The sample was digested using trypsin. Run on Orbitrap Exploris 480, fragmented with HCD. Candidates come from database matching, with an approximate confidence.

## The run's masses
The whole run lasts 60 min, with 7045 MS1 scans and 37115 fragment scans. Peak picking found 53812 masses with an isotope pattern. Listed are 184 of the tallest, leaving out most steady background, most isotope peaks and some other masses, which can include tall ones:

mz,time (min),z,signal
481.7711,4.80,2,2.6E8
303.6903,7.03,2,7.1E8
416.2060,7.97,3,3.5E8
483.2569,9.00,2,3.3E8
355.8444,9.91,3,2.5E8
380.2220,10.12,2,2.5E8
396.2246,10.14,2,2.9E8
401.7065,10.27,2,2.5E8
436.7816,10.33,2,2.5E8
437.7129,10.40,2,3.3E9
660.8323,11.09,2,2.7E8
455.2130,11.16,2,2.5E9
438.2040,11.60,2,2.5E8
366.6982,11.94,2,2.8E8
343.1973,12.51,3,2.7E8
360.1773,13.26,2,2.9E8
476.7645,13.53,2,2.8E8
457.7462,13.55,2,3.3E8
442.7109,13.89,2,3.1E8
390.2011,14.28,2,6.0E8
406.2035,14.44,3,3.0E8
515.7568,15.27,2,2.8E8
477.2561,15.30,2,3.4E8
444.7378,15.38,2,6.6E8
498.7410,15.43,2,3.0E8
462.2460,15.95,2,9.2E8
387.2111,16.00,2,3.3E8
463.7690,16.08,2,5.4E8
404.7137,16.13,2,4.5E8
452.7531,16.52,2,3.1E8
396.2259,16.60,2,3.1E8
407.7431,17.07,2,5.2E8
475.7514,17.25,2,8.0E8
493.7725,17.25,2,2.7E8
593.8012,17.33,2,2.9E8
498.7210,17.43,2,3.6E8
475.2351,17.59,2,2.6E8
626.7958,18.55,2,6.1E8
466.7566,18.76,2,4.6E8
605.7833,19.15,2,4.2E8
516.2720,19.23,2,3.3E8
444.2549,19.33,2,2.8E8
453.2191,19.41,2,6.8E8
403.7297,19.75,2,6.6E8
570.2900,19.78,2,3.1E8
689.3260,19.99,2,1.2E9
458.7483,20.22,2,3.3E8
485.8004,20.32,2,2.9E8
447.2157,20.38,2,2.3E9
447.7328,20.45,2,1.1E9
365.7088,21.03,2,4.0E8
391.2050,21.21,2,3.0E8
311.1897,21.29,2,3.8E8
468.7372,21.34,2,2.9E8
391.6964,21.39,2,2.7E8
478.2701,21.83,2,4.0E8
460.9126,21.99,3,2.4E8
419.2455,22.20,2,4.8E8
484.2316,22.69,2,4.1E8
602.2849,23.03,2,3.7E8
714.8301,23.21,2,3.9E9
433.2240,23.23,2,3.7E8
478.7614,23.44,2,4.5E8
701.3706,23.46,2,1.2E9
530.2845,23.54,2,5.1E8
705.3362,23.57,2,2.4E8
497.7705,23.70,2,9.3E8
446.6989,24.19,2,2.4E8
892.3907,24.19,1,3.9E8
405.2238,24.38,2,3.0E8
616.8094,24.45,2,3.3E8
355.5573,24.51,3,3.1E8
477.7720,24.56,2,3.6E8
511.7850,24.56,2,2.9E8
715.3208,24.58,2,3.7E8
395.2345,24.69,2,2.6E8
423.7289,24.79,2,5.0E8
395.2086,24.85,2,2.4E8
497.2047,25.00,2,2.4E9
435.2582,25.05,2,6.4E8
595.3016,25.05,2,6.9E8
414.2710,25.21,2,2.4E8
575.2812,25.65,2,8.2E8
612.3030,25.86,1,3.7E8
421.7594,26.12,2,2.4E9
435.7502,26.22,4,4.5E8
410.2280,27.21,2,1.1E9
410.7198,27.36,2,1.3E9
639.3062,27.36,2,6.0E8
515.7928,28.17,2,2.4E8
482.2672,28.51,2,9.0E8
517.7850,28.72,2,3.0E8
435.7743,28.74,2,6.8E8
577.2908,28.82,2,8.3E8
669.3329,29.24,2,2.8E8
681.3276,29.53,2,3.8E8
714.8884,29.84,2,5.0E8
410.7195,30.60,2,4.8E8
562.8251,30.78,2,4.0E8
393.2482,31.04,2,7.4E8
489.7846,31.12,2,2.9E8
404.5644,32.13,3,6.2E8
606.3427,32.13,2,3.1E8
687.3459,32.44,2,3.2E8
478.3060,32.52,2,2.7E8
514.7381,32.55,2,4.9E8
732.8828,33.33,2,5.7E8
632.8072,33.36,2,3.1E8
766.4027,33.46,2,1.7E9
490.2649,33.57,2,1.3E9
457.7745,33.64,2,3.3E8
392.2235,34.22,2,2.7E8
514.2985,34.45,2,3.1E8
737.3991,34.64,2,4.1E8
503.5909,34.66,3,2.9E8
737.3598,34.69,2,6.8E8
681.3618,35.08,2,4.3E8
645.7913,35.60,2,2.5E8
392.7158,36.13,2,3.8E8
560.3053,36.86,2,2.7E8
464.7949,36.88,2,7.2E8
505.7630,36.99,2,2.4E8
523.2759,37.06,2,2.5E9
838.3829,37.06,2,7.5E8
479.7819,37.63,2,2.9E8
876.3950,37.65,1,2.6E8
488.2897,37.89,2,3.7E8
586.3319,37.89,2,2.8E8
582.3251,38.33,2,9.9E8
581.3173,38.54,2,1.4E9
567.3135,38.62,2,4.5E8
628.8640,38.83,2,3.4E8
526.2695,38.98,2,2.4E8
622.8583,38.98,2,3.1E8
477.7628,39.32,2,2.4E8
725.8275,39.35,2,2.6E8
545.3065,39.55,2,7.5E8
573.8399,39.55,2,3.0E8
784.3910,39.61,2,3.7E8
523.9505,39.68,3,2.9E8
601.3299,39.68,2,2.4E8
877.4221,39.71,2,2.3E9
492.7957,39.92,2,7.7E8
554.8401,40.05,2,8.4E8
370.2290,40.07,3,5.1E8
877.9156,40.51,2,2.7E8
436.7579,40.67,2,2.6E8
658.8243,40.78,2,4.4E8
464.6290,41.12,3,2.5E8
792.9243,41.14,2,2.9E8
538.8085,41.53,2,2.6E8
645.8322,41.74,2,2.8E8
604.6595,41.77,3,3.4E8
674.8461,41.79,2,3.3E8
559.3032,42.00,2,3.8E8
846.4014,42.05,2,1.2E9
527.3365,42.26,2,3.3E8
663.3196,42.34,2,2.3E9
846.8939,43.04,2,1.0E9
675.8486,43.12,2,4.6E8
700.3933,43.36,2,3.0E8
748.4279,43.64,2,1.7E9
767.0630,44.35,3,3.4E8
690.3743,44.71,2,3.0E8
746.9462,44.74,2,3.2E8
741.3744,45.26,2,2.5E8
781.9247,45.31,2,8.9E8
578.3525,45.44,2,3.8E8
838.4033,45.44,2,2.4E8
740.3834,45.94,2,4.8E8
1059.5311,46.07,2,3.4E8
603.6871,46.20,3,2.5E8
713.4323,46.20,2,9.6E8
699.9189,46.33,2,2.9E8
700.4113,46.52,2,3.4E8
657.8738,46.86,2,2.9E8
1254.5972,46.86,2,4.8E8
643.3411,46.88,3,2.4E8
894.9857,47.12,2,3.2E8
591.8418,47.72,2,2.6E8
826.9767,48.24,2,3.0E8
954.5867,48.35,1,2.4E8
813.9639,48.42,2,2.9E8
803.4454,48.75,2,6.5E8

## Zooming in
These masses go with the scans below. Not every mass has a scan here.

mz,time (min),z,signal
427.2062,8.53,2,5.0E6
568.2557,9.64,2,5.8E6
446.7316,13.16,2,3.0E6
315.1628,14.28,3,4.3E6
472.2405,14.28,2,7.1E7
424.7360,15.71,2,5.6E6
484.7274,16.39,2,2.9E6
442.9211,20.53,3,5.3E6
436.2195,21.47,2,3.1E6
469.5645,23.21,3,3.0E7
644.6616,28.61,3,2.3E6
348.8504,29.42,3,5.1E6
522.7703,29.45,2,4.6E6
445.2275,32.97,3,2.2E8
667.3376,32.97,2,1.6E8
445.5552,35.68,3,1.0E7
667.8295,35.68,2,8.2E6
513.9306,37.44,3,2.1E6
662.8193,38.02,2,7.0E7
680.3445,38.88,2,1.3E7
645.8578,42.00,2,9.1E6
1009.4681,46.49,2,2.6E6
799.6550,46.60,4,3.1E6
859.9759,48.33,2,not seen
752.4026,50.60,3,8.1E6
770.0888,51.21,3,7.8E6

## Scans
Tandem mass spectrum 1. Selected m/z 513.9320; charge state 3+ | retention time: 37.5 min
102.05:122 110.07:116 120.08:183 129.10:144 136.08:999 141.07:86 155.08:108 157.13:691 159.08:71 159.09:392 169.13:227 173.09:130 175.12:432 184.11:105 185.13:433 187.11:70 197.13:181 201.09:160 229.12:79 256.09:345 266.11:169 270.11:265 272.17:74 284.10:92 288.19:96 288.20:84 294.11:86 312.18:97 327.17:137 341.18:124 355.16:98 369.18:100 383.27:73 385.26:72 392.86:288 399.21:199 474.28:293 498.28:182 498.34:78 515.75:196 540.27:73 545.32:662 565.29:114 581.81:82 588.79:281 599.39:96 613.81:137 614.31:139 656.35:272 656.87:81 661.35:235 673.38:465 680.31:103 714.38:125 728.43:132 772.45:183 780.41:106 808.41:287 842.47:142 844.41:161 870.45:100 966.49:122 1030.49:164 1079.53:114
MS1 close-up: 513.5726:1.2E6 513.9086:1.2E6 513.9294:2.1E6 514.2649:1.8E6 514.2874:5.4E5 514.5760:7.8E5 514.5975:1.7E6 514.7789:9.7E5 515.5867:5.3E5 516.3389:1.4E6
Fragment matches:
- 175.12: y1 +R
- 312.18: y2 +H
- 844.41: y7
- 1030.49: y8 +W
- 515.75: y8²⁺
- 565.29: y9²⁺ +V
- 613.81: y10²⁺ +P
- 185.13: b2 +AL
- 780.41: y7-CH4SO
- 966.49: y8-CH4SO
- 581.81: y10-CH4SO²⁺
- 157.13: a2
- 102.05: imm(E)
- 110.07: imm(H)
- 159.09: imm(W)
- 614.31: y10²⁺+i
Leading candidate: ALEPVWSNM[Oxidation]ALHR
Estimated probability: 99%
Runners-up: nothing close

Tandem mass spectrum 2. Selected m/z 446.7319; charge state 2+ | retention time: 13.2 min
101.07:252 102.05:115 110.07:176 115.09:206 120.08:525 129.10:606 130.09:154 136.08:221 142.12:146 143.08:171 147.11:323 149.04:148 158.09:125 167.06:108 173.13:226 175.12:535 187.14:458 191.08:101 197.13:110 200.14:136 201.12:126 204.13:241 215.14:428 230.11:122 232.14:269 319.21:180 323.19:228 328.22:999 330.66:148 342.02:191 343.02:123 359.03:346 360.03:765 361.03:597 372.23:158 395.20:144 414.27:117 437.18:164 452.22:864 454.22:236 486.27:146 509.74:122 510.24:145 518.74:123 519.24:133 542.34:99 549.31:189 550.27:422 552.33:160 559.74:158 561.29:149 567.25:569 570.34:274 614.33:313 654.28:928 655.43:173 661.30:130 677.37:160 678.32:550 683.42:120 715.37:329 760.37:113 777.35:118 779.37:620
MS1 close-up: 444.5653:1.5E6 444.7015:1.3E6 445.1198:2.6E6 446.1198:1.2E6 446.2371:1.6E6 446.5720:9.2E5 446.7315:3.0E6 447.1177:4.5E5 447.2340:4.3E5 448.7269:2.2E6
Fragment matches:
- 175.12: y1 +R
- 437.18: y3 +M[Oxidation]D
- 550.27: y4 +L
- 678.32: y5 +Q
- 779.37: y6 +T
- 215.14: b2 +IT
- 158.09: y1-NH3
- 486.27: y4-CH4SO
- 614.33: y5-CH4SO
- 661.30: y5-NH3
- 330.66: y5-H2O²⁺
- 715.37: y6-CH4SO
- 197.13: b2-H2O
- 187.14: a2
- 101.07: imm(Q)
Leading candidate: ITQLM[Oxidation]DR
Estimated probability: 99%
Runners-up: nothing close

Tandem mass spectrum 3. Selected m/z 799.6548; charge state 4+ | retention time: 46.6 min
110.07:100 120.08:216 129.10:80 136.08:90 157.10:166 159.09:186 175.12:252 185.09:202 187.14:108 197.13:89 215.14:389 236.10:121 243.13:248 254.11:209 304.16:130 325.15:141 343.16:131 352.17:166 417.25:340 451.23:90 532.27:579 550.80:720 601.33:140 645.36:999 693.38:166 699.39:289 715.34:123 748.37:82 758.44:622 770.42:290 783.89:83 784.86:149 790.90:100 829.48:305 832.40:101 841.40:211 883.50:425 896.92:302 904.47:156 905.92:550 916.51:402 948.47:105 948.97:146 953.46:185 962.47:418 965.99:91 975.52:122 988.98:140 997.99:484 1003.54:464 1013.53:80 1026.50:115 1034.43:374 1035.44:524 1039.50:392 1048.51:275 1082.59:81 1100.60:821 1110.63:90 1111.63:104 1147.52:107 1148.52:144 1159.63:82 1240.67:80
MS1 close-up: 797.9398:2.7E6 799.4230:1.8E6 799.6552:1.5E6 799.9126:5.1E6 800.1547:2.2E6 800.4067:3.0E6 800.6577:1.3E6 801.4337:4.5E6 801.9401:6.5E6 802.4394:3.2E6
Fragment matches:
- 175.12: y1 +R
- 304.16: y2 +E
- 417.25: y3 +I
- 532.27: y4 +D
- 645.36: y5 +L
- 758.44: y6 +I
- 829.48: y7 +A
- 916.51: y8 +S
- 1003.54: y9 +S
- 1100.60: y10 +P
- 550.80: y10²⁺
- 601.33: y11²⁺ +T
- 693.38: y13²⁺ +LA
- 243.13: b2 +EL
- 748.37: b13²⁺
- 783.89: b14²⁺ +A
- 841.40: b15²⁺ +D
- 905.92: b16²⁺ +E
- 962.47: b17²⁺ +L
- 997.99: b18²⁺ +A
- 1048.51: b19²⁺ +T
- 1082.59: y10-H2O
- 715.34: b6-NH3
- 975.52: b9-CH4SO
- 832.40: b15-H2O²⁺
- 896.92: b16-H2O²⁺
- 953.46: b17-H2O²⁺
- 988.98: b18-H2O²⁺
- 215.14: a2
- 157.10: internal-PS-CO
- 185.09: internal-PS
- 343.16: internal-PSSA
- 110.07: imm(H)
- 136.08: imm(Y)
Leading candidate: ELLTQM[Oxidation]GHLYGHVADELATPSSAILDIER
Estimated probability: 99%
Runners-up: nothing close

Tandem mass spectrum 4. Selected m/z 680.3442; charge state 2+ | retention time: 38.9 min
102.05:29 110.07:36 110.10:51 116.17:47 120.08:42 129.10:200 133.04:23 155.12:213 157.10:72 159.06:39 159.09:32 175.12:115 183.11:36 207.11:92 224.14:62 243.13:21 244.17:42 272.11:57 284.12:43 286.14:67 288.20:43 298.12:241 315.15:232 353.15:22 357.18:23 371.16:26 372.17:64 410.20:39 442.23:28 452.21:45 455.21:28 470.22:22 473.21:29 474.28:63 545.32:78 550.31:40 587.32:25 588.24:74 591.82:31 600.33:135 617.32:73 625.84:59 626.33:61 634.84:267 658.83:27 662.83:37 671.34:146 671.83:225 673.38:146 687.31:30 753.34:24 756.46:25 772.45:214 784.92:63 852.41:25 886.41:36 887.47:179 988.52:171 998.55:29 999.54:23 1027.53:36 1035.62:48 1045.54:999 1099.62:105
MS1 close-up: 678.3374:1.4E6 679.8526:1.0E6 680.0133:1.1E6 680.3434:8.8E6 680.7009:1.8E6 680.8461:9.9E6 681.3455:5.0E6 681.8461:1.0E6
Fragment matches:
- 175.12: y1 +R
- 288.20: y2 +I
- 474.28: y3 +W
- 545.32: y4 +A
- 673.38: y5 +Q
- 772.45: y6 +V
- 887.47: y7 +D
- 988.52: y8 +T
- 1045.54: y9 +G
- 587.32: y10²⁺ +K
- 315.15: b2 +[Delta:H(2)C(2)]-C[Carbamidomethyl]K
- 372.17: b3 +G
- 473.21: b4 +T
- 588.24: b5 +D
- 687.31: b6 +V
- 886.41: b8 +QA
- 1027.53: y9-H2O
- 298.12: b2-NH3
- 455.21: b4-H2O
- 159.06: a1
- 671.34: precursor-H2O²⁺
- 671.83: precursor-NH3²⁺
- 133.04: imm(C(cam))
- 159.09: imm(W)
Leading candidate: [Delta:H(2)C(2)]-C[Carbamidomethyl]KGTDVQAWIR
Estimated probability: 85%
Runners-up: nothing close

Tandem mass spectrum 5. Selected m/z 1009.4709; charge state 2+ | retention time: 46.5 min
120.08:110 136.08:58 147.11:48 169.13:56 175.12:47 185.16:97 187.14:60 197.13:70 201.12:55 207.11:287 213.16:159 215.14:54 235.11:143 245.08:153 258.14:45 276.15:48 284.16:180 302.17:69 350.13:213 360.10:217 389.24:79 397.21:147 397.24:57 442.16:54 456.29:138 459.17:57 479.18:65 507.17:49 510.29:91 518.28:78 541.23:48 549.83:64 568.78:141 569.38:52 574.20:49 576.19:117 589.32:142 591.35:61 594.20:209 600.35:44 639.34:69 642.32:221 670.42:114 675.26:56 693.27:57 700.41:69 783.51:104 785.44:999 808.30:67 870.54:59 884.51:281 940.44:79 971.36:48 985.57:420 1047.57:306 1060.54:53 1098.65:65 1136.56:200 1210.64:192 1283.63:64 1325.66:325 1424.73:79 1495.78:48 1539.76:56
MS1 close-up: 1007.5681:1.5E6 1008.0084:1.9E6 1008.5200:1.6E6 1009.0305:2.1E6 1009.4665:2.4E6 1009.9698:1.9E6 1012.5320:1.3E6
Fragment matches:
- 147.11: y1 +K
- 276.15: y2 +E
- 389.24: y3 +I
- 518.28: y4 +E
- 589.32: y5 +A
- 785.44: y7 +PV
- 884.51: y8 +V
- 1047.57: y9 +Y
- 1210.64: y10 +Y
- 1325.66: y11 +D
- 1424.73: y12 +V
- 1539.76: y13 +D
- 235.11: b2 +SF
- 350.13: b3 +D
- 479.18: b4 +E
- 594.20: b5 +D
- 693.27: b6 +V
- 808.30: b7 +D
- 971.36: b8 +Y
- 258.14: y2-H2O
- 576.19: b5-H2O
- 675.26: b6-H2O
- 207.11: a2
- 169.13: internal-VP-CO
- 197.13: internal-VP
- 245.08: internal-DE
- 360.10: internal-DED
- 397.21: internal-PVAE
- 442.16: internal-DYY
- 459.17: internal-DEDV
- 507.17: internal-FDED
- 510.29: internal-PVAEI
- 541.23: internal-VDYY
- 639.34: internal-PVAEIE
- 120.08: imm(F)
- 136.08: imm(Y)
Leading candidate: SFDEDVDYYVPVAEIEK
Estimated probability: 99%
Runners-up: nothing close

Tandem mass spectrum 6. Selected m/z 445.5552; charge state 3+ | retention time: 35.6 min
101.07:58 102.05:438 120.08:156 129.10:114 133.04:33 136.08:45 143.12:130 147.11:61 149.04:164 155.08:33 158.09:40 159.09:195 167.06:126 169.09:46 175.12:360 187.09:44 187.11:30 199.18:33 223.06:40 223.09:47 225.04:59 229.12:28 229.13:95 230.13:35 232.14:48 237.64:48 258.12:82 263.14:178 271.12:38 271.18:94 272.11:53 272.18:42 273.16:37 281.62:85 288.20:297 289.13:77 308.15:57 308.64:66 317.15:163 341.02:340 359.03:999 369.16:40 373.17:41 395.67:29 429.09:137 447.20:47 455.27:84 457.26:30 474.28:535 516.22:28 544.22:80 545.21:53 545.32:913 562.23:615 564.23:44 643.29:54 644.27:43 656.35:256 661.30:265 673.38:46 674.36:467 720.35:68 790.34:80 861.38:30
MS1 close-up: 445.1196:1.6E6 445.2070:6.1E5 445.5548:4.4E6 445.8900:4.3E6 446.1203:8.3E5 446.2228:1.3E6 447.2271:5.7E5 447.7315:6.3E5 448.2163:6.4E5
Against scan 4, this peptide measures about 25.03 Da lighter. Shared peaks include that scan's y1, y2, y3 and y4. Moved by the same mass: that scan's b8 to 861.38.
Fragment matches:
- 175.12: y1 +R
- 288.20: y2 +I
- 474.28: y3 +W
- 237.64: y3²⁺
- 545.32: y4 +A
- 273.16: y4²⁺
- 674.36: y5 +Q[Deamidated]
- 289.13: b2 +C[Carbamidomethyl]K
- 447.20: b4 +GT
- 562.23: b5 +D
- 281.62: b5²⁺
- 661.30: b6 +V
- 790.34: b7 +Q[Deamidated]
- 395.67: b7²⁺
- 861.38: b8 +A
- 158.09: y1-NH3
- 271.18: y2-NH3
- 457.26: y3-NH3
- 229.13: y3-NH3²⁺
- 271.12: b2-H2O
- 272.11: b2-NH3
- 544.22: b5-H2O
- 545.21: b5-NH3
- 643.29: b6-H2O
- 644.27: b6-NH3
- 133.04: a1
- 229.12: internal-VQ[Deamidated]
- 230.13: internal-AW-CO
- 258.12: internal-AW
- 373.17: internal-GTDV
- 159.09: imm(W)
Leading candidate: C[Carbamidomethyl]KGTDVQ[Deamidated]AWIR
Estimated probability: 99%
Runners-up: nothing close

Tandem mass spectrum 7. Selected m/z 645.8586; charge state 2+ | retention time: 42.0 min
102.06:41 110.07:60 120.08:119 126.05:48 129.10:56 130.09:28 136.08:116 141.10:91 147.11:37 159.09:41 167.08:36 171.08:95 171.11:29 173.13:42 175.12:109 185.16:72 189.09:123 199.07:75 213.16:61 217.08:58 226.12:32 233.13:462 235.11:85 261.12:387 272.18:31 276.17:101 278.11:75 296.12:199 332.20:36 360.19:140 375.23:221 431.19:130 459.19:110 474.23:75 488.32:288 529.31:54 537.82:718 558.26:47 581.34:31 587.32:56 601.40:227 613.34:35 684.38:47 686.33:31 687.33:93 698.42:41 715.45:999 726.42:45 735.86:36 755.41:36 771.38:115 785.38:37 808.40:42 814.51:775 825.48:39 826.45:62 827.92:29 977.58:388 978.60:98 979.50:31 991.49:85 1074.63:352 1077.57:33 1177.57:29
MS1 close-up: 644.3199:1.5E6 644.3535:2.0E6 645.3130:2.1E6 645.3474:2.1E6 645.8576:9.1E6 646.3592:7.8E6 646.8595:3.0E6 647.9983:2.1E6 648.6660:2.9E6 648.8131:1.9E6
Fragment matches:
- 175.12: y1 +R
- 276.17: y2 +T
- 375.23: y3 +V
- 488.32: y4 +I
- 601.40: y5 +L
- 715.45: y6 +N
- 814.51: y7 +V
- 977.58: y8 +Y
- 1074.63: y9 +P
- 537.82: y9²⁺
- 581.34: y10²⁺ +S
- 217.08: b2 +ES
- 698.42: y6-NH3
- 529.31: y9-NH3²⁺
- 199.07: b2-H2O
- 296.12: b3-H2O
- 459.19: b4-H2O
- 558.26: b5-H2O
- 785.38: b7-H2O
- 102.06: a1
- 189.09: a2
- 185.16: internal-IV-CO
- 213.16: internal-IV
- 233.13: internal-PY-CO
- 261.12: internal-PY
- 360.19: internal-PYV
- 474.23: internal-PYVN
- 587.32: internal-PYVNL
- 136.08: imm(Y)
Leading candidate: ESPYVNLIVTR
Estimated probability: 99%
Runners-up: nothing close

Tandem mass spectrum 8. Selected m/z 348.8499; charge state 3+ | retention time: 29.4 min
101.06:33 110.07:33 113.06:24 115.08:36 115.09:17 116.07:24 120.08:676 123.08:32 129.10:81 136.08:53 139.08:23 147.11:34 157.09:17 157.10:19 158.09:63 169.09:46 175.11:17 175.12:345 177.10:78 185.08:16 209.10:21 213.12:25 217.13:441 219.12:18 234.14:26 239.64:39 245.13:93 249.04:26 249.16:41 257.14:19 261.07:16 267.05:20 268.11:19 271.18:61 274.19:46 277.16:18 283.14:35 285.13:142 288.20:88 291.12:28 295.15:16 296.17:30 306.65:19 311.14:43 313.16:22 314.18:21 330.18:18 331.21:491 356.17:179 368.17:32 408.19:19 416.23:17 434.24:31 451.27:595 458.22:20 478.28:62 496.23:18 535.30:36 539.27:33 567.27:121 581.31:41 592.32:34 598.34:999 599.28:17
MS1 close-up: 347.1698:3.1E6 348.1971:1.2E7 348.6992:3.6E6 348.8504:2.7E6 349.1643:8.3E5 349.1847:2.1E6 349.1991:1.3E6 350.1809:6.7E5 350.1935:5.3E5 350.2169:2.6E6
Fragment matches:
- 175.12: y1 +R
- 274.19: y2 +V
- 331.21: y3 +G
- 478.28: y4 +F
- 239.64: y4²⁺
- 535.30: y5 +G
- 592.32: y6 +G
- 285.13: b2 +FH
- 356.17: b3 +A
- 567.27: b6 +PGG
- 158.09: y1-NH3
- 314.18: y3-NH3
- 257.14: a2
- 539.27: a6
- 110.07: imm(H)
- 120.08: imm(F)
Leading candidate: FHAPGGFGVR
Estimated probability: 99%
Runners-up: nothing close

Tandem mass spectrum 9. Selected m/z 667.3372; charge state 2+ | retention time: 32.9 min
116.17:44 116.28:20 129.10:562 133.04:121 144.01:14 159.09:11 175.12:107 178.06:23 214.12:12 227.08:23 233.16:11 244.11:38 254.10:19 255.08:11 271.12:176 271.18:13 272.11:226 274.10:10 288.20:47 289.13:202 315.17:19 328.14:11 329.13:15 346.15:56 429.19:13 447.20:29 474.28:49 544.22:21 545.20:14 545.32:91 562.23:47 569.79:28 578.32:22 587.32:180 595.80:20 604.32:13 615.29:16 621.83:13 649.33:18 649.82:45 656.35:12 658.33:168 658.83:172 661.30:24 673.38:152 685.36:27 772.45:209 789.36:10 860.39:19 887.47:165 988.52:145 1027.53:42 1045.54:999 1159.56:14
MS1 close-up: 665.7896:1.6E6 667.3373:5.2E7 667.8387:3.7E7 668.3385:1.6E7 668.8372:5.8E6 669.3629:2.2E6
Compared with scan 6, this peptide measures about 0.98 Da lighter. Recurring here: scan 6's b2, b4, b5, b6, y1, y2, y3 and y4. Shifted by that mass: that scan's b7 to 789.36, b8 to 860.39, y5 to 673.38.
Fragment matches:
- 175.12: y1 +R
- 288.20: y2 +I
- 474.28: y3 +W
- 545.32: y4 +A
- 673.38: y5 +Q
- 772.45: y6 +V
- 887.47: y7 +D
- 988.52: y8 +T
- 1045.54: y9 +G
- 587.32: y10²⁺ +K
- 289.13: b2 +C[Carbamidomethyl]K
- 346.15: b3 +G
- 447.20: b4 +T
- 562.23: b5 +D
- 661.30: b6 +V
- 789.36: b7 +Q
- 860.39: b8 +A
- 1159.56: b10 +WI
- 271.18: y2-NH3
- 656.35: y5-NH3
- 1027.53: y9-H2O
- 578.32: y10-H2O²⁺
- 271.12: b2-H2O
- 272.11: b2-NH3
- 328.14: b3-H2O
- 329.13: b3-NH3
- 429.19: b4-H2O
- 544.22: b5-H2O
- 545.20: b5-NH3
- 133.04: a1
- 658.33: precursor-H2O²⁺
- 658.83: precursor-NH3²⁺
- 274.10: internal-GTD
- 159.09: imm(W)
Leading candidate: C[Carbamidomethyl]KGTDVQAWIR
Estimated probability: 99%
Runners-up: nothing close

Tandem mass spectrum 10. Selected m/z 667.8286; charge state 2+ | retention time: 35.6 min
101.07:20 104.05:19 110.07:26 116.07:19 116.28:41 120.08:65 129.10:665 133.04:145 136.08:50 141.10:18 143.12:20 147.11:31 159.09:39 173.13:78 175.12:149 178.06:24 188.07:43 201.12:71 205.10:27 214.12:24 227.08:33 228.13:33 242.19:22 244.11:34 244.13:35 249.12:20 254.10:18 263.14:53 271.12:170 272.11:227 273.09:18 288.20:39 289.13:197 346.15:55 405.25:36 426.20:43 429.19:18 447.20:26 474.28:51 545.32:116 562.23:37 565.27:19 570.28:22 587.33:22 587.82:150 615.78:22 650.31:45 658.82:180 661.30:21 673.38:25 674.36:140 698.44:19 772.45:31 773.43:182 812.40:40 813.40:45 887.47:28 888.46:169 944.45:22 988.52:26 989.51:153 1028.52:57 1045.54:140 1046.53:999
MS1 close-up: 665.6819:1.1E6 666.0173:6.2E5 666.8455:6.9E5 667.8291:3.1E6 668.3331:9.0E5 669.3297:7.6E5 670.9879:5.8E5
Same neutral mass as scan 6, at another charge and at about the same time. The peaks in common include scan 6's b4, b5, b6, y1, y2, y3, y4 and y5.
Fragment matches:
- 175.12: y1 +R
- 288.20: y2 +I
- 474.28: y3 +W
- 545.32: y4 +A
- 674.36: y5 +Q[Deamidated]
- 773.43: y6 +V
- 888.46: y7 +D
- 989.51: y8 +T
- 1046.53: y9 +G
- 587.82: y10²⁺ +K
- 289.13: b2 +C[Carbamidomethyl]K
- 346.15: b3 +G
- 447.20: b4 +T
- 562.23: b5 +D
- 661.30: b6 +V
- 1028.52: y9-H2O
- 271.12: b2-H2O
- 272.11: b2-NH3
- 429.19: b4-H2O
- 133.04: a1
- 658.82: precursor-H2O²⁺
- 159.09: imm(W)
Leading candidate: C[Carbamidomethyl]KGTDVQ[Deamidated]AWIR
Estimated probability: 99%
Runners-up: nothing close

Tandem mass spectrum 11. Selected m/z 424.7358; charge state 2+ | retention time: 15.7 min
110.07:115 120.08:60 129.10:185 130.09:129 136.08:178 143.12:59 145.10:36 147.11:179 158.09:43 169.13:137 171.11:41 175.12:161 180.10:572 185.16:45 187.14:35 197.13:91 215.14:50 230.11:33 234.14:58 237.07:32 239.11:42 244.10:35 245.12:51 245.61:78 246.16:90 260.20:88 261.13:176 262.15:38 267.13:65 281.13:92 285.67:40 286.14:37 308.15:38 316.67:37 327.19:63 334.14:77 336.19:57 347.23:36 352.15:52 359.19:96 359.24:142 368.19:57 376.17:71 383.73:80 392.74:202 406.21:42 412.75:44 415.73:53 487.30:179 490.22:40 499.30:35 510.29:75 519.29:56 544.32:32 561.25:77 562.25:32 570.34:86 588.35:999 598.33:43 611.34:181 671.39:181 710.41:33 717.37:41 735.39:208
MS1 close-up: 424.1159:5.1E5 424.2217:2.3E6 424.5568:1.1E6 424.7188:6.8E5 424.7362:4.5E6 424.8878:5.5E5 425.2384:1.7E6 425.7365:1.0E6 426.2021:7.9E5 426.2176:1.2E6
Fragment matches:
- 175.12: y1 +R
- 246.16: y2 +A
- 359.24: y3 +L
- 487.30: y4 +Q
- 588.35: y5 +T
- 735.39: y6 +M[Oxidation]
- 368.19: y6²⁺
- 261.13: b2 +LM[Oxidation]
- 158.09: y1-NH3
- 570.34: y5-H2O
- 285.67: y5-H2O²⁺
- 671.39: y6-CH4SO
- 717.37: y6-H2O
- 336.19: y6-CH4SO²⁺
- 359.19: y6-H2O²⁺
- 197.13: b2-CH4SO
- 392.74: precursor-CH4SO²⁺
- 415.73: precursor-H2O²⁺
Leading candidate: LM[Oxidation]TQLAR
Estimated probability: 99%
Runners-up: nothing close

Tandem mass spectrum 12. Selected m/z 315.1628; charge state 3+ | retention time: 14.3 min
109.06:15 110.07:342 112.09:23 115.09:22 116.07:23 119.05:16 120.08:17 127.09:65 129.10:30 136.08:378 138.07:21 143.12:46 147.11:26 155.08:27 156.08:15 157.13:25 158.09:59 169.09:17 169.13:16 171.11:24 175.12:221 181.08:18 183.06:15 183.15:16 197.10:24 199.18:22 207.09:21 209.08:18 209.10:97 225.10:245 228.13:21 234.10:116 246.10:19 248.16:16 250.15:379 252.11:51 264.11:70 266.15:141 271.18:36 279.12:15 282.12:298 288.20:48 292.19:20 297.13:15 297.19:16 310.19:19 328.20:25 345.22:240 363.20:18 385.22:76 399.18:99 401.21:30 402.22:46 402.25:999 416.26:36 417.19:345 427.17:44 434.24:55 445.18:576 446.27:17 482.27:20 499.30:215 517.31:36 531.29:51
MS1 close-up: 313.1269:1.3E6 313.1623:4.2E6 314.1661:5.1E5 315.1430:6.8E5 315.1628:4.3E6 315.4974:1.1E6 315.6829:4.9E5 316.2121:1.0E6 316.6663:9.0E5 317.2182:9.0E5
Fragment matches:
- 175.12: y1 +R
- 288.20: y2 +L
- 345.22: y3 +G
- 402.25: y4 +G
- 499.30: y5 +P
- 250.15: y5²⁺
- 225.10: b2 +HS
- 282.12: b3 +G
- 445.18: b4 +Y
- 158.09: y1-NH3
- 271.18: y2-NH3
- 328.20: y3-NH3
- 385.22: y4-NH3
- 482.27: y5-NH3
- 207.09: b2-H2O
- 264.11: b3-H2O
- 427.17: b4-H2O
- 197.10: a2
- 417.19: a4
- 127.09: internal-PG-CO
- 143.12: internal-GL-CO
- 155.08: internal-PG
- 171.11: internal-GL
- 228.13: internal-GGL
- 110.07: imm(H)
- 112.09: imm(R-NH3)
- 136.08: imm(Y)
Leading candidate: HSGYPGGLR
Estimated probability: 99%
Runners-up: nothing close

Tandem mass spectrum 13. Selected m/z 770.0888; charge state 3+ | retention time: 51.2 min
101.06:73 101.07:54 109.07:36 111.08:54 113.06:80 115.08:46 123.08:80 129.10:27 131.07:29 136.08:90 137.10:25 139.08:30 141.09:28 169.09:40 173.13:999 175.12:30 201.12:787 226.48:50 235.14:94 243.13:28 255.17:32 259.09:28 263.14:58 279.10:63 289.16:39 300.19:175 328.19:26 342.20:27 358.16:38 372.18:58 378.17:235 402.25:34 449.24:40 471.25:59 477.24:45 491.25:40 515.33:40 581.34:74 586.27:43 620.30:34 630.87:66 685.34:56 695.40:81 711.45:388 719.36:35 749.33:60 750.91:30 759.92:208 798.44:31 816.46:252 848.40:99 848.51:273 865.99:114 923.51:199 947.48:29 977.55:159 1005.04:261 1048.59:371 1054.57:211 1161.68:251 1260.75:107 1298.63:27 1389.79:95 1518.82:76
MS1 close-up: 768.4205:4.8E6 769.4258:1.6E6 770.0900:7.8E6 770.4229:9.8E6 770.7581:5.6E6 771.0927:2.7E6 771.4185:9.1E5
Fragment matches:
- 175.12: y1 +R
- 289.16: y2 +N
- 402.25: y3 +L
- 515.33: y4 +L
- 711.45: y6 +PV
- 848.51: y7 +H
- 977.55: y8 +E
- 1048.59: y9 +A
- 1161.68: y10 +I
- 581.34: y10²⁺
- 1260.75: y11 +V
- 630.87: y11²⁺
- 1389.79: y12 +E
- 695.40: y12²⁺
- 1518.82: y13 +E
- 759.92: y13²⁺
- 816.46: y14²⁺ +L
- 865.99: y15²⁺ +V
- 923.51: y16²⁺ +D
- 1005.04: y17²⁺ +Y
- 1054.57: y18²⁺ +V
- 201.12: b2 +TV
- 300.19: b3 +V
- 750.91: y13-H2O²⁺
- 173.13: a2
- 235.14: internal-VY-CO
- 243.13: internal-LE
- 259.09: internal-EE
- 263.14: internal-VY
- 279.10: internal-YD
- 328.19: internal-DVL
- 342.20: internal-VLE
- 358.16: internal-EEV
- 372.18: internal-LEE
- 378.17: internal-VYD
- 471.25: internal-VLEE
- 477.24: internal-VVYD
- 491.25: internal-YDVL
- 136.08: imm(Y)
Leading candidate: TVVYDVLEEVIAEHPVLLNR
Estimated probability: 99%
Runners-up: nothing close

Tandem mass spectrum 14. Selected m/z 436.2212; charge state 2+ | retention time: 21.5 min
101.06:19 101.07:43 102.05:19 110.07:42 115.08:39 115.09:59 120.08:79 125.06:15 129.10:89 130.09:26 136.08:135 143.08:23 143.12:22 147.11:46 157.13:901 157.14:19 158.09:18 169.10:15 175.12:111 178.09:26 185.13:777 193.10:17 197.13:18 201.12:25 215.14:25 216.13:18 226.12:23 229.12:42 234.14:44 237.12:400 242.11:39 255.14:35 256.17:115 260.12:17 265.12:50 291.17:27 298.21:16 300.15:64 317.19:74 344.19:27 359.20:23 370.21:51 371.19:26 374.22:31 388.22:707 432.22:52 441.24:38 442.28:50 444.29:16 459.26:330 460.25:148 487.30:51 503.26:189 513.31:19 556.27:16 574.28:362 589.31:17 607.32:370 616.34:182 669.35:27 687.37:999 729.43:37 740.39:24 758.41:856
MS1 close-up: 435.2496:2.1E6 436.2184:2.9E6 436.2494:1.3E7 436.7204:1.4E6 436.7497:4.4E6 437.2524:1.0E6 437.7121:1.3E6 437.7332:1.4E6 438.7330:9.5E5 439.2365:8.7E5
Fragment matches:
- 175.12: y1 +R
- 359.20: y3 +SP
- 460.25: y4 +T
- 607.32: y5 +F
- 265.12: b2 +TY
- 158.09: y1-NH3
- 255.14: y2-NH3
- 589.31: y5-H2O
- 237.12: a2
- 120.08: imm(F)
- 136.08: imm(Y)
Leading candidate: TYFTSPR
Estimated probability: 90%
Runners-up: nothing close

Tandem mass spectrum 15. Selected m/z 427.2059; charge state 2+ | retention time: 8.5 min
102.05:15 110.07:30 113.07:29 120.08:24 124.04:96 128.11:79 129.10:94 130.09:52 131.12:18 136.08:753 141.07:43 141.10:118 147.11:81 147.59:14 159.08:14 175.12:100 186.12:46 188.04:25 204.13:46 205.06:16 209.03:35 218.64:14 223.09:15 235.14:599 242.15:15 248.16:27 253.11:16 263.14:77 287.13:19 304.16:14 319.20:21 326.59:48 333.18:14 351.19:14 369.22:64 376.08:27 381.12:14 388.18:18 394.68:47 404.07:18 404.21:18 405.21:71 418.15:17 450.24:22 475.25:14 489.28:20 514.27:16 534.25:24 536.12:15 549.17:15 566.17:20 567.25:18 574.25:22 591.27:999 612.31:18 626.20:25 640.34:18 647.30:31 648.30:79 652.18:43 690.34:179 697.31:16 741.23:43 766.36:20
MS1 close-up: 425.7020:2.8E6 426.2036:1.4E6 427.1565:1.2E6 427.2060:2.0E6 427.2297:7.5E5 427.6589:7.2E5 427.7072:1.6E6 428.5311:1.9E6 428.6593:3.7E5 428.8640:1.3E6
Fragment matches:
- 175.12: y1 +R
- 304.16: y2 +E
- 405.21: y3 +T
- 534.25: y4 +E
- 591.27: y5 +G
- 690.34: y6 +V
- 263.14: b2 +YV
- 287.13: y2-NH3
- 388.18: y3-NH3
- 574.25: y5-NH3
- 235.14: a2
- 102.05: imm(E)
- 136.08: imm(Y)
Leading candidate: YVGETER
Estimated probability: 99%
Runners-up: nothing close

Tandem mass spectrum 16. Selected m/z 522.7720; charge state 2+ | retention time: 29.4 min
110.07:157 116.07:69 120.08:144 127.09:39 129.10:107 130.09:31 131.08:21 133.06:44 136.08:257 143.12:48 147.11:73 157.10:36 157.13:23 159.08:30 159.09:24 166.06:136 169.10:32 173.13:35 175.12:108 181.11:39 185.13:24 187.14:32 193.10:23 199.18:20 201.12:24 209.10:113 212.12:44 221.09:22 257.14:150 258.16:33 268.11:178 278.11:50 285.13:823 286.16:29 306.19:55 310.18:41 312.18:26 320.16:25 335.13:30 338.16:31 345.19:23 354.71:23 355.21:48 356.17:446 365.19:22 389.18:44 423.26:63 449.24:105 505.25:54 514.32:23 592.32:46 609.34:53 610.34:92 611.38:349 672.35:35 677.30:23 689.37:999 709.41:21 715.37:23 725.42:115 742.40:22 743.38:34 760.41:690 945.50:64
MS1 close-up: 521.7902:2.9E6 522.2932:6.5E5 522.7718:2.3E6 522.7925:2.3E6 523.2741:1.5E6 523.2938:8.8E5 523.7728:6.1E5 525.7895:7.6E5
Same neutral mass as scan 8, in a different charge state and at about the same time. The peaks in common include that scan's b2, b3, y1 and y6.
Fragment matches:
- 175.12: y1 +R
- 592.32: y6
- 689.37: y7 +P
- 345.19: y7²⁺
- 760.41: y8 +A
- 449.24: y9²⁺ +H
- 285.13: b2 +FH
- 356.17: b3 +A
- 672.35: y7-NH3
- 743.38: y8-NH3
- 338.16: b3-H2O
- 257.14: a2
- 129.10: internal-GV-CO
- 157.10: internal-GV
- 169.10: internal-AP
- 181.11: internal-HA-CO
- 209.10: internal-HA
- 110.07: imm(H)
- 120.08: imm(F)
Leading candidate: FHAPGGFGVR
Estimated probability: 98%
Runners-up: nothing close

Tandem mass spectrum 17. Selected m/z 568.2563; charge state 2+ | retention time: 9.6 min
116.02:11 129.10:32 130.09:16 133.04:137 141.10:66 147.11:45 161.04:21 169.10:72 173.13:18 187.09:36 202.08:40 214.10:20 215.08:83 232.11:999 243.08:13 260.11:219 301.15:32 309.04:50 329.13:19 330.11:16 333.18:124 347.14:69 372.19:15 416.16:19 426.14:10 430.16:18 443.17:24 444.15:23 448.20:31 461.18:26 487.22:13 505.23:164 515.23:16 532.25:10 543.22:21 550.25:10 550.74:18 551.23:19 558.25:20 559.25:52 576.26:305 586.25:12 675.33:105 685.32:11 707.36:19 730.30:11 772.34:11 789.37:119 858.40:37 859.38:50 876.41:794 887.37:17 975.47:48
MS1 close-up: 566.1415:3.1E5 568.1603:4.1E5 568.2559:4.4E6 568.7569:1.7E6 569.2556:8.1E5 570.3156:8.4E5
Fragment matches:
- 147.11: y1 +K
- 333.18: y3 +GE
- 448.20: y4 +D
- 505.23: y5 +G
- 576.26: y6 +A
- 675.33: y7 +V
- 789.37: y8 +N
- 876.41: y9 +S
- 975.47: y10 +V
- 260.11: b2 +C[Carbamidomethyl]V
- 347.14: b3 +S
- 461.18: b4 +N
- 129.10: y1-H2O
- 130.09: y1-NH3
- 487.22: y5-H2O
- 558.25: y6-H2O
- 772.34: y8-NH3
- 858.40: y9-H2O
- 859.38: y9-NH3
- 329.13: b3-H2O
- 443.17: b4-H2O
- 444.15: b4-NH3
- 543.22: b5-NH3
- 133.04: a1
- 232.11: a2
- 559.25: precursor-H2O²⁺
- 202.08: internal-SN
- 301.15: internal-VSN
- 372.19: internal-SNVA
Leading candidate: C[Carbamidomethyl]VSNVAGDGEK
Estimated probability: 99%
Runners-up: nothing close

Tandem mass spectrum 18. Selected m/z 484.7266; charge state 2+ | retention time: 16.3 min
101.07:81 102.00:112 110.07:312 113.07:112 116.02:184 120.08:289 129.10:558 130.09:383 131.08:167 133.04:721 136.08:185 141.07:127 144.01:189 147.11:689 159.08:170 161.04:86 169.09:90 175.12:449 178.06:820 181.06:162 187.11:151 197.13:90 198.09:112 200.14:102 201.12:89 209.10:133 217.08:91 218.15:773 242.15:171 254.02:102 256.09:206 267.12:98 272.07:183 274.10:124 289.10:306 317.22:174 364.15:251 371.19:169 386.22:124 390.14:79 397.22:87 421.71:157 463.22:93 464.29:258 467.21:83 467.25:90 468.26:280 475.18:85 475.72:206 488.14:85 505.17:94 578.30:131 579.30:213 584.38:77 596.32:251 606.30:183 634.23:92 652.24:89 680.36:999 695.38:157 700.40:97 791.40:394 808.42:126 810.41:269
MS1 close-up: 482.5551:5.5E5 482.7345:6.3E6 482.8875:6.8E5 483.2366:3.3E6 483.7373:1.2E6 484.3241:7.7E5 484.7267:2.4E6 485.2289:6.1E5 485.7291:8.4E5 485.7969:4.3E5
Fragment matches:
- 147.11: y1 +K
- 218.15: y2 +A
- 317.22: y3 +V
- 464.29: y4 +F
- 680.36: y6 +TD
- 808.42: y7 +Q
- 289.10: b2 +C[Carbamidomethyl]Q
- 390.14: b3 +T
- 505.17: b4 +D
- 652.24: b5 +F
- 129.10: y1-H2O
- 130.09: y1-NH3
- 200.14: y2-H2O
- 201.12: y2-NH3
- 791.40: y7-NH3
- 272.07: b2-NH3
- 488.14: b4-NH3
- 634.23: b5-H2O
- 133.04: a1
- 475.72: precursor-H2O²⁺
- 217.08: internal-TD
- 364.15: internal-TDF
- 463.22: internal-TDFV
- 101.07: imm(Q)
- 120.08: imm(F)
Leading candidate: C[Carbamidomethyl]QTDFVAK
Estimated probability: 99%
Runners-up: nothing close

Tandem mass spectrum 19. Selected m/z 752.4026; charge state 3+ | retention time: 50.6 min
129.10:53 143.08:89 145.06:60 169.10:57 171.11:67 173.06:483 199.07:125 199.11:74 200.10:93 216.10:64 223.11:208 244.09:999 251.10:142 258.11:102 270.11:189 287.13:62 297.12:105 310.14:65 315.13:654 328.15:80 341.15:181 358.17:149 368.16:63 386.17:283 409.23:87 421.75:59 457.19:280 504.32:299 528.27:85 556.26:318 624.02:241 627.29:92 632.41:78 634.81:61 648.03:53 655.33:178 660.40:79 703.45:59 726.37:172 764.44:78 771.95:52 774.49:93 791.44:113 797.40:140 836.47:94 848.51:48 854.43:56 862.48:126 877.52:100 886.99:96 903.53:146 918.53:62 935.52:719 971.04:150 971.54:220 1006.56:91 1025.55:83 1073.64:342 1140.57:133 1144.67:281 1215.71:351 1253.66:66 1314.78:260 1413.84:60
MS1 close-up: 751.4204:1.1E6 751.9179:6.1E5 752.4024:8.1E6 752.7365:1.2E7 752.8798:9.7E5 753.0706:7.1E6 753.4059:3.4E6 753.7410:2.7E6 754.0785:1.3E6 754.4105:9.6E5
Fragment matches:
- 504.32: y4
- 632.41: y5 +K
- 703.45: y6 +A
- 774.49: y7 +A
- 903.53: y8 +E
- 1073.64: y10 +GL
- 1144.67: y11 +A
- 1215.71: y12 +A
- 1314.78: y13 +V
- 1413.84: y14 +V
- 771.95: y15²⁺ +E
- 836.47: y16²⁺ +E
- 886.99: y17²⁺ +T
- 935.52: y18²⁺ +P
- 971.04: y19²⁺ +A
- 1006.56: y20²⁺ +A
- 173.06: b2 +DG
- 244.09: b3 +A
- 315.13: b4 +A
- 386.17: b5 +A
- 129.10: y1-H2O
- 297.12: b4-H2O
- 368.16: b5-H2O
- 145.06: a2
- 216.10: a3
- 287.13: a4
- 358.17: a5
- 143.08: internal-AA
- 169.10: internal-AP
- 171.11: internal-VA
- 199.11: internal-PT
- 200.10: internal-GAA
- 310.14: internal-PTE-H2O
- 328.15: internal-PTE
- 457.19: internal-PTEE
- 556.26: internal-PTEEV
- 655.33: internal-PTEEVV
- 971.54: y19²⁺+i
Leading candidate: DGAAAPTEEVVAAGLEAAKPFIK
Estimated probability: 99%
Runners-up: nothing close

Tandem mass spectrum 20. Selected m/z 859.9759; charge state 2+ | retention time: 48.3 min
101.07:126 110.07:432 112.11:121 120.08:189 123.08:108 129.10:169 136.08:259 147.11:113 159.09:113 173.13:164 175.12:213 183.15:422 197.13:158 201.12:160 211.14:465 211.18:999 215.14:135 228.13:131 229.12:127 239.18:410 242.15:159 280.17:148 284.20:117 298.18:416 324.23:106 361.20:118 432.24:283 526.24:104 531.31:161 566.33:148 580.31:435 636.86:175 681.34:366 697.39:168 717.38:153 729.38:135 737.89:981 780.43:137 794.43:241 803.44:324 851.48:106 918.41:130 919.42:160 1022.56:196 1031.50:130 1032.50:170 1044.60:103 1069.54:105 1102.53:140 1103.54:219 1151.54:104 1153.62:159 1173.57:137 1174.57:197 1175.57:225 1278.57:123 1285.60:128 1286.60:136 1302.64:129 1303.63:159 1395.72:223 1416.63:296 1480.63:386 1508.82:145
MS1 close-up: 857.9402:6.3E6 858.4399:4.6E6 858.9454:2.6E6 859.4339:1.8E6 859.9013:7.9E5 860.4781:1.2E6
Fragment matches:
- 697.39: y6
- 1153.62: y10
- 1395.72: y13 +GNA
- 1508.82: y14 +L
- 803.44: y15²⁺ +P
- 211.14: b2 +LP
- 324.23: b3 +L
- 566.33: b6 +GNA
- 1022.56: b10
- 580.31: b11²⁺ +H
- 636.86: b12²⁺ +L
- 737.89: b14²⁺ +SD
- 794.43: b15²⁺ +L
- 729.38: b14-NH3²⁺
- 183.15: a2
- 101.07: imm(Q)
- 110.07: imm(H)
Leading candidate: LPLGNATQVQHLSDLL
Estimated probability: 99%
Runners-up: nothing close

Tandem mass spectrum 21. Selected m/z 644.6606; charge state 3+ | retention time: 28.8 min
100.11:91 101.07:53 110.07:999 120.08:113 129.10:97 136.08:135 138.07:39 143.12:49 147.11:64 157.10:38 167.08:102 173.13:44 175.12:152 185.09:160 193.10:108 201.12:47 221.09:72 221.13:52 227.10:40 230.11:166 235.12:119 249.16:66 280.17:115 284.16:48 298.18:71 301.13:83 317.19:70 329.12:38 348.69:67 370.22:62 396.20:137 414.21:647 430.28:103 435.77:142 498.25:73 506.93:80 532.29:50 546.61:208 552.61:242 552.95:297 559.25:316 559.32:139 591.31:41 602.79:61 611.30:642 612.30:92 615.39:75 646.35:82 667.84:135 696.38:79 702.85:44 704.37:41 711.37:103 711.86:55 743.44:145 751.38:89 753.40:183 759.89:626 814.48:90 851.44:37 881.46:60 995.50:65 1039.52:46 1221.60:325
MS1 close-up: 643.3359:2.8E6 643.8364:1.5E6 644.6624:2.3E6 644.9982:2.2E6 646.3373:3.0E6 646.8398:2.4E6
Fragment matches:
- 175.12: y1 +R
- 317.19: y3 +AA
- 430.28: y4 +I
- 559.32: y5 +E
- 280.17: y5²⁺
- 696.38: y6 +H
- 348.69: y6²⁺
- 753.40: y7 +G
- 881.46: y8 +Q
- 995.50: y9 +N
- 498.25: y9²⁺
- 1221.60: y11 +PE
- 611.30: y11²⁺
- 667.84: y12²⁺ +L
- 759.89: y14²⁺ +PS
- 506.93: y14³⁺
- 552.61: y15³⁺ +H
- 414.21: b3 +LYH
- 602.79: y11-NH3²⁺
- 702.85: y13-NH3²⁺
- 751.38: y14-NH3²⁺
- 396.20: b3-H2O
- 249.16: a2
- 157.10: internal-PS-CO
- 167.08: internal-PS-H2O
- 173.13: internal-SL-CO
- 185.09: internal-PS
- 201.12: internal-SL
- 227.10: internal-PE
- 235.12: internal-HP
- 298.18: internal-PSL
- 301.13: internal-YH
- 101.07: imm(Q)
- 110.07: imm(H)
- 136.08: imm(Y)
- 552.95: y15³⁺+i
Leading candidate: LYHPSLPENQGHEIAAR
Estimated probability: 99%
Runners-up: nothing close

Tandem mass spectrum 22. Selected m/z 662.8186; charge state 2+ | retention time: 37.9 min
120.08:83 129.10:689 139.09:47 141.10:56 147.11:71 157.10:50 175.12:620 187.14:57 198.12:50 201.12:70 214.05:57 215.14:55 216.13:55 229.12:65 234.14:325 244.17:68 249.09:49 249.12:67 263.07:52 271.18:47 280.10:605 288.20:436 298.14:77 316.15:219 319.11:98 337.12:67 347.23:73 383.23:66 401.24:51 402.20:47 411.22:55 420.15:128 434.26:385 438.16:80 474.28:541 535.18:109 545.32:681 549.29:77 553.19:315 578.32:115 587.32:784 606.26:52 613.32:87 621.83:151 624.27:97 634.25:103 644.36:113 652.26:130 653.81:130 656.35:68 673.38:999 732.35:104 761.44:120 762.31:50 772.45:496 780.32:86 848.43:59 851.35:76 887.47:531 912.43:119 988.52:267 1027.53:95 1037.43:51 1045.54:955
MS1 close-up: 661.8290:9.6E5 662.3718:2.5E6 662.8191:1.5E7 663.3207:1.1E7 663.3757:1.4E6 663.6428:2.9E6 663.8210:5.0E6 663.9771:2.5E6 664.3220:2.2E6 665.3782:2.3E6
Compared with scan 9, this peptide measures about 9.04 Da lighter. Recurring here: that scan's y3, y4, y5, y6, y7, y8, y9 and y10²⁺. Moved by the same mass: scan 9's b2 to 280.10, b3 to 337.12, b4 to 438.16, b5 to 553.19, b6 to 652.26.
Fragment matches:
- 175.12: y1 +R
- 288.20: y2 +I
- 474.28: y3 +W
- 545.32: y4 +A
- 673.38: y5 +Q
- 772.45: y6 +V
- 887.47: y7 +D
- 988.52: y8 +T
- 1045.54: y9 +G
- 587.32: y10²⁺ +K
- 280.10: b2 +C[Trioxidation]K
- 337.12: b3 +G
- 438.16: b4 +T
- 553.19: b5 +D
- 652.26: b6 +V
- 780.32: b7 +Q
- 851.35: b8 +A
- 1037.43: b9 +W
- 271.18: y2-NH3
- 656.35: y5-NH3
- 1027.53: y9-H2O
- 578.32: y10-H2O²⁺
- 263.07: b2-NH3
- 319.11: b3-H2O
- 420.15: b4-H2O
- 535.18: b5-H2O
- 634.25: b6-H2O
- 762.31: b7-H2O
- 624.27: a6
- 653.81: precursor-H2O²⁺
- 298.14: internal-TDV-H2O
- 316.15: internal-TDV
- 402.20: internal-KGTD
Leading candidate: C[Trioxidation]KGTDVQAWIR
Estimated probability: 90%
Runners-up: nothing close

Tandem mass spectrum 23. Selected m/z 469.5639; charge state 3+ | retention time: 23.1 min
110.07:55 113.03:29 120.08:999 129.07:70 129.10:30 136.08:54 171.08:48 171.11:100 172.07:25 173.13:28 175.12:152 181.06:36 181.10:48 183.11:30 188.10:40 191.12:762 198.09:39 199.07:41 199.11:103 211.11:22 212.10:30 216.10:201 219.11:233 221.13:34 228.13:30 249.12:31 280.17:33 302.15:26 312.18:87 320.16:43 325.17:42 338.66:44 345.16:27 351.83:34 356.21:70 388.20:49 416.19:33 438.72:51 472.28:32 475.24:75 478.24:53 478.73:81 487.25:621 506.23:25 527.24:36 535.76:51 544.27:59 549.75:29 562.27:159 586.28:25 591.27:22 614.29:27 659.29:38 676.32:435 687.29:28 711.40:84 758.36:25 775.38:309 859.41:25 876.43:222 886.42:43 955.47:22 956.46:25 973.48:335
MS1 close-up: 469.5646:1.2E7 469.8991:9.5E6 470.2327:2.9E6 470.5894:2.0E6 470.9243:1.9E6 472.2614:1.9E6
Fragment matches:
- 175.12: y1 +R
- 312.18: y2 +H
- 475.24: y3 +Y
- 562.27: y4 +S
- 676.32: y5 +N
- 338.66: y5²⁺
- 775.38: y6 +V
- 388.20: y6²⁺
- 876.43: y7 +T
- 438.72: y7²⁺
- 973.48: y8 +P
- 487.25: y8²⁺
- 544.27: y9²⁺ +N
- 219.11: b2 +AF
- 320.16: b3 +T
- 659.29: y5-NH3
- 758.36: y6-NH3
- 859.41: y7-NH3
- 955.47: y8-H2O
- 956.46: y8-NH3
- 478.24: y8-H2O²⁺
- 478.73: y8-NH3²⁺
- 535.76: y9-NH3²⁺
- 586.28: y10-NH3²⁺
- 302.15: b3-H2O
- 416.19: b4-H2O
- 614.29: b6-H2O
- 191.12: a2
- 171.11: internal-PT-CO
- 181.10: internal-PT-H2O
- 188.10: internal-TN-CO
- 198.09: internal-TN-H2O
- 199.11: internal-PT
- 212.10: internal-NP
- 216.10: internal-TN
- 221.13: internal-FT-CO
- 249.12: internal-FT
- 110.07: imm(H)
- 120.08: imm(F)
- 136.08: imm(Y)
Leading candidate: AFTNPTVNSYHR
Estimated probability: 99%
Runners-up: nothing close

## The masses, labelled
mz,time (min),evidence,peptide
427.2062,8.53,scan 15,YVGETER
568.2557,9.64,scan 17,C[Carbamidomethyl]VSNVAGDGEK
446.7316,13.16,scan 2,ITQLM[Oxidation]DR
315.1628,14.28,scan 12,HSGYPGGLR
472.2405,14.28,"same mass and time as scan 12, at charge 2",HSGYPGGLR
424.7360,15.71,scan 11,LM[Oxidation]TQLAR
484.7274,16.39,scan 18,C[Carbamidomethyl]QTDFVAK
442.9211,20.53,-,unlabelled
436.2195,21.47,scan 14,TYFTSPR
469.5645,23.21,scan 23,AFTNPTVNSYHR
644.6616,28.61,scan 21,LYHPSLPENQGHEIAAR
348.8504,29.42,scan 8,FHAPGGFGVR
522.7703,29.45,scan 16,FHAPGGFGVR
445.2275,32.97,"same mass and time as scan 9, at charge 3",C[Carbamidomethyl]KGTDVQAWIR
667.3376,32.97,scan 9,C[Carbamidomethyl]KGTDVQAWIR
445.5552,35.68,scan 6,C[Carbamidomethyl]KGTDVQ[Deamidated]AWIR
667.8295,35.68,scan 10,C[Carbamidomethyl]KGTDVQ[Deamidated]AWIR
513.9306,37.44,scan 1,ALEPVWSNM[Oxidation]ALHR
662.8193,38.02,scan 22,C[Trioxidation]KGTDVQAWIR
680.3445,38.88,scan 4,[Delta:H(2)C(2)]-C[Carbamidomethyl]KGTDVQAWIR
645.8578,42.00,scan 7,ESPYVNLIVTR
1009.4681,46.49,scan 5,SFDEDVDYYVPVAEIEK
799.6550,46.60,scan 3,ELLTQM[Oxidation]GHLYGHVADELATPSSAILDIER
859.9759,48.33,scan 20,LPLGNATQVQHLSDLL
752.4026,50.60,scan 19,DGAAAPTEEVVAAGLEAAKPFIK
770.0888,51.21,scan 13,TVVYDVLEEVIAEHPVLLNR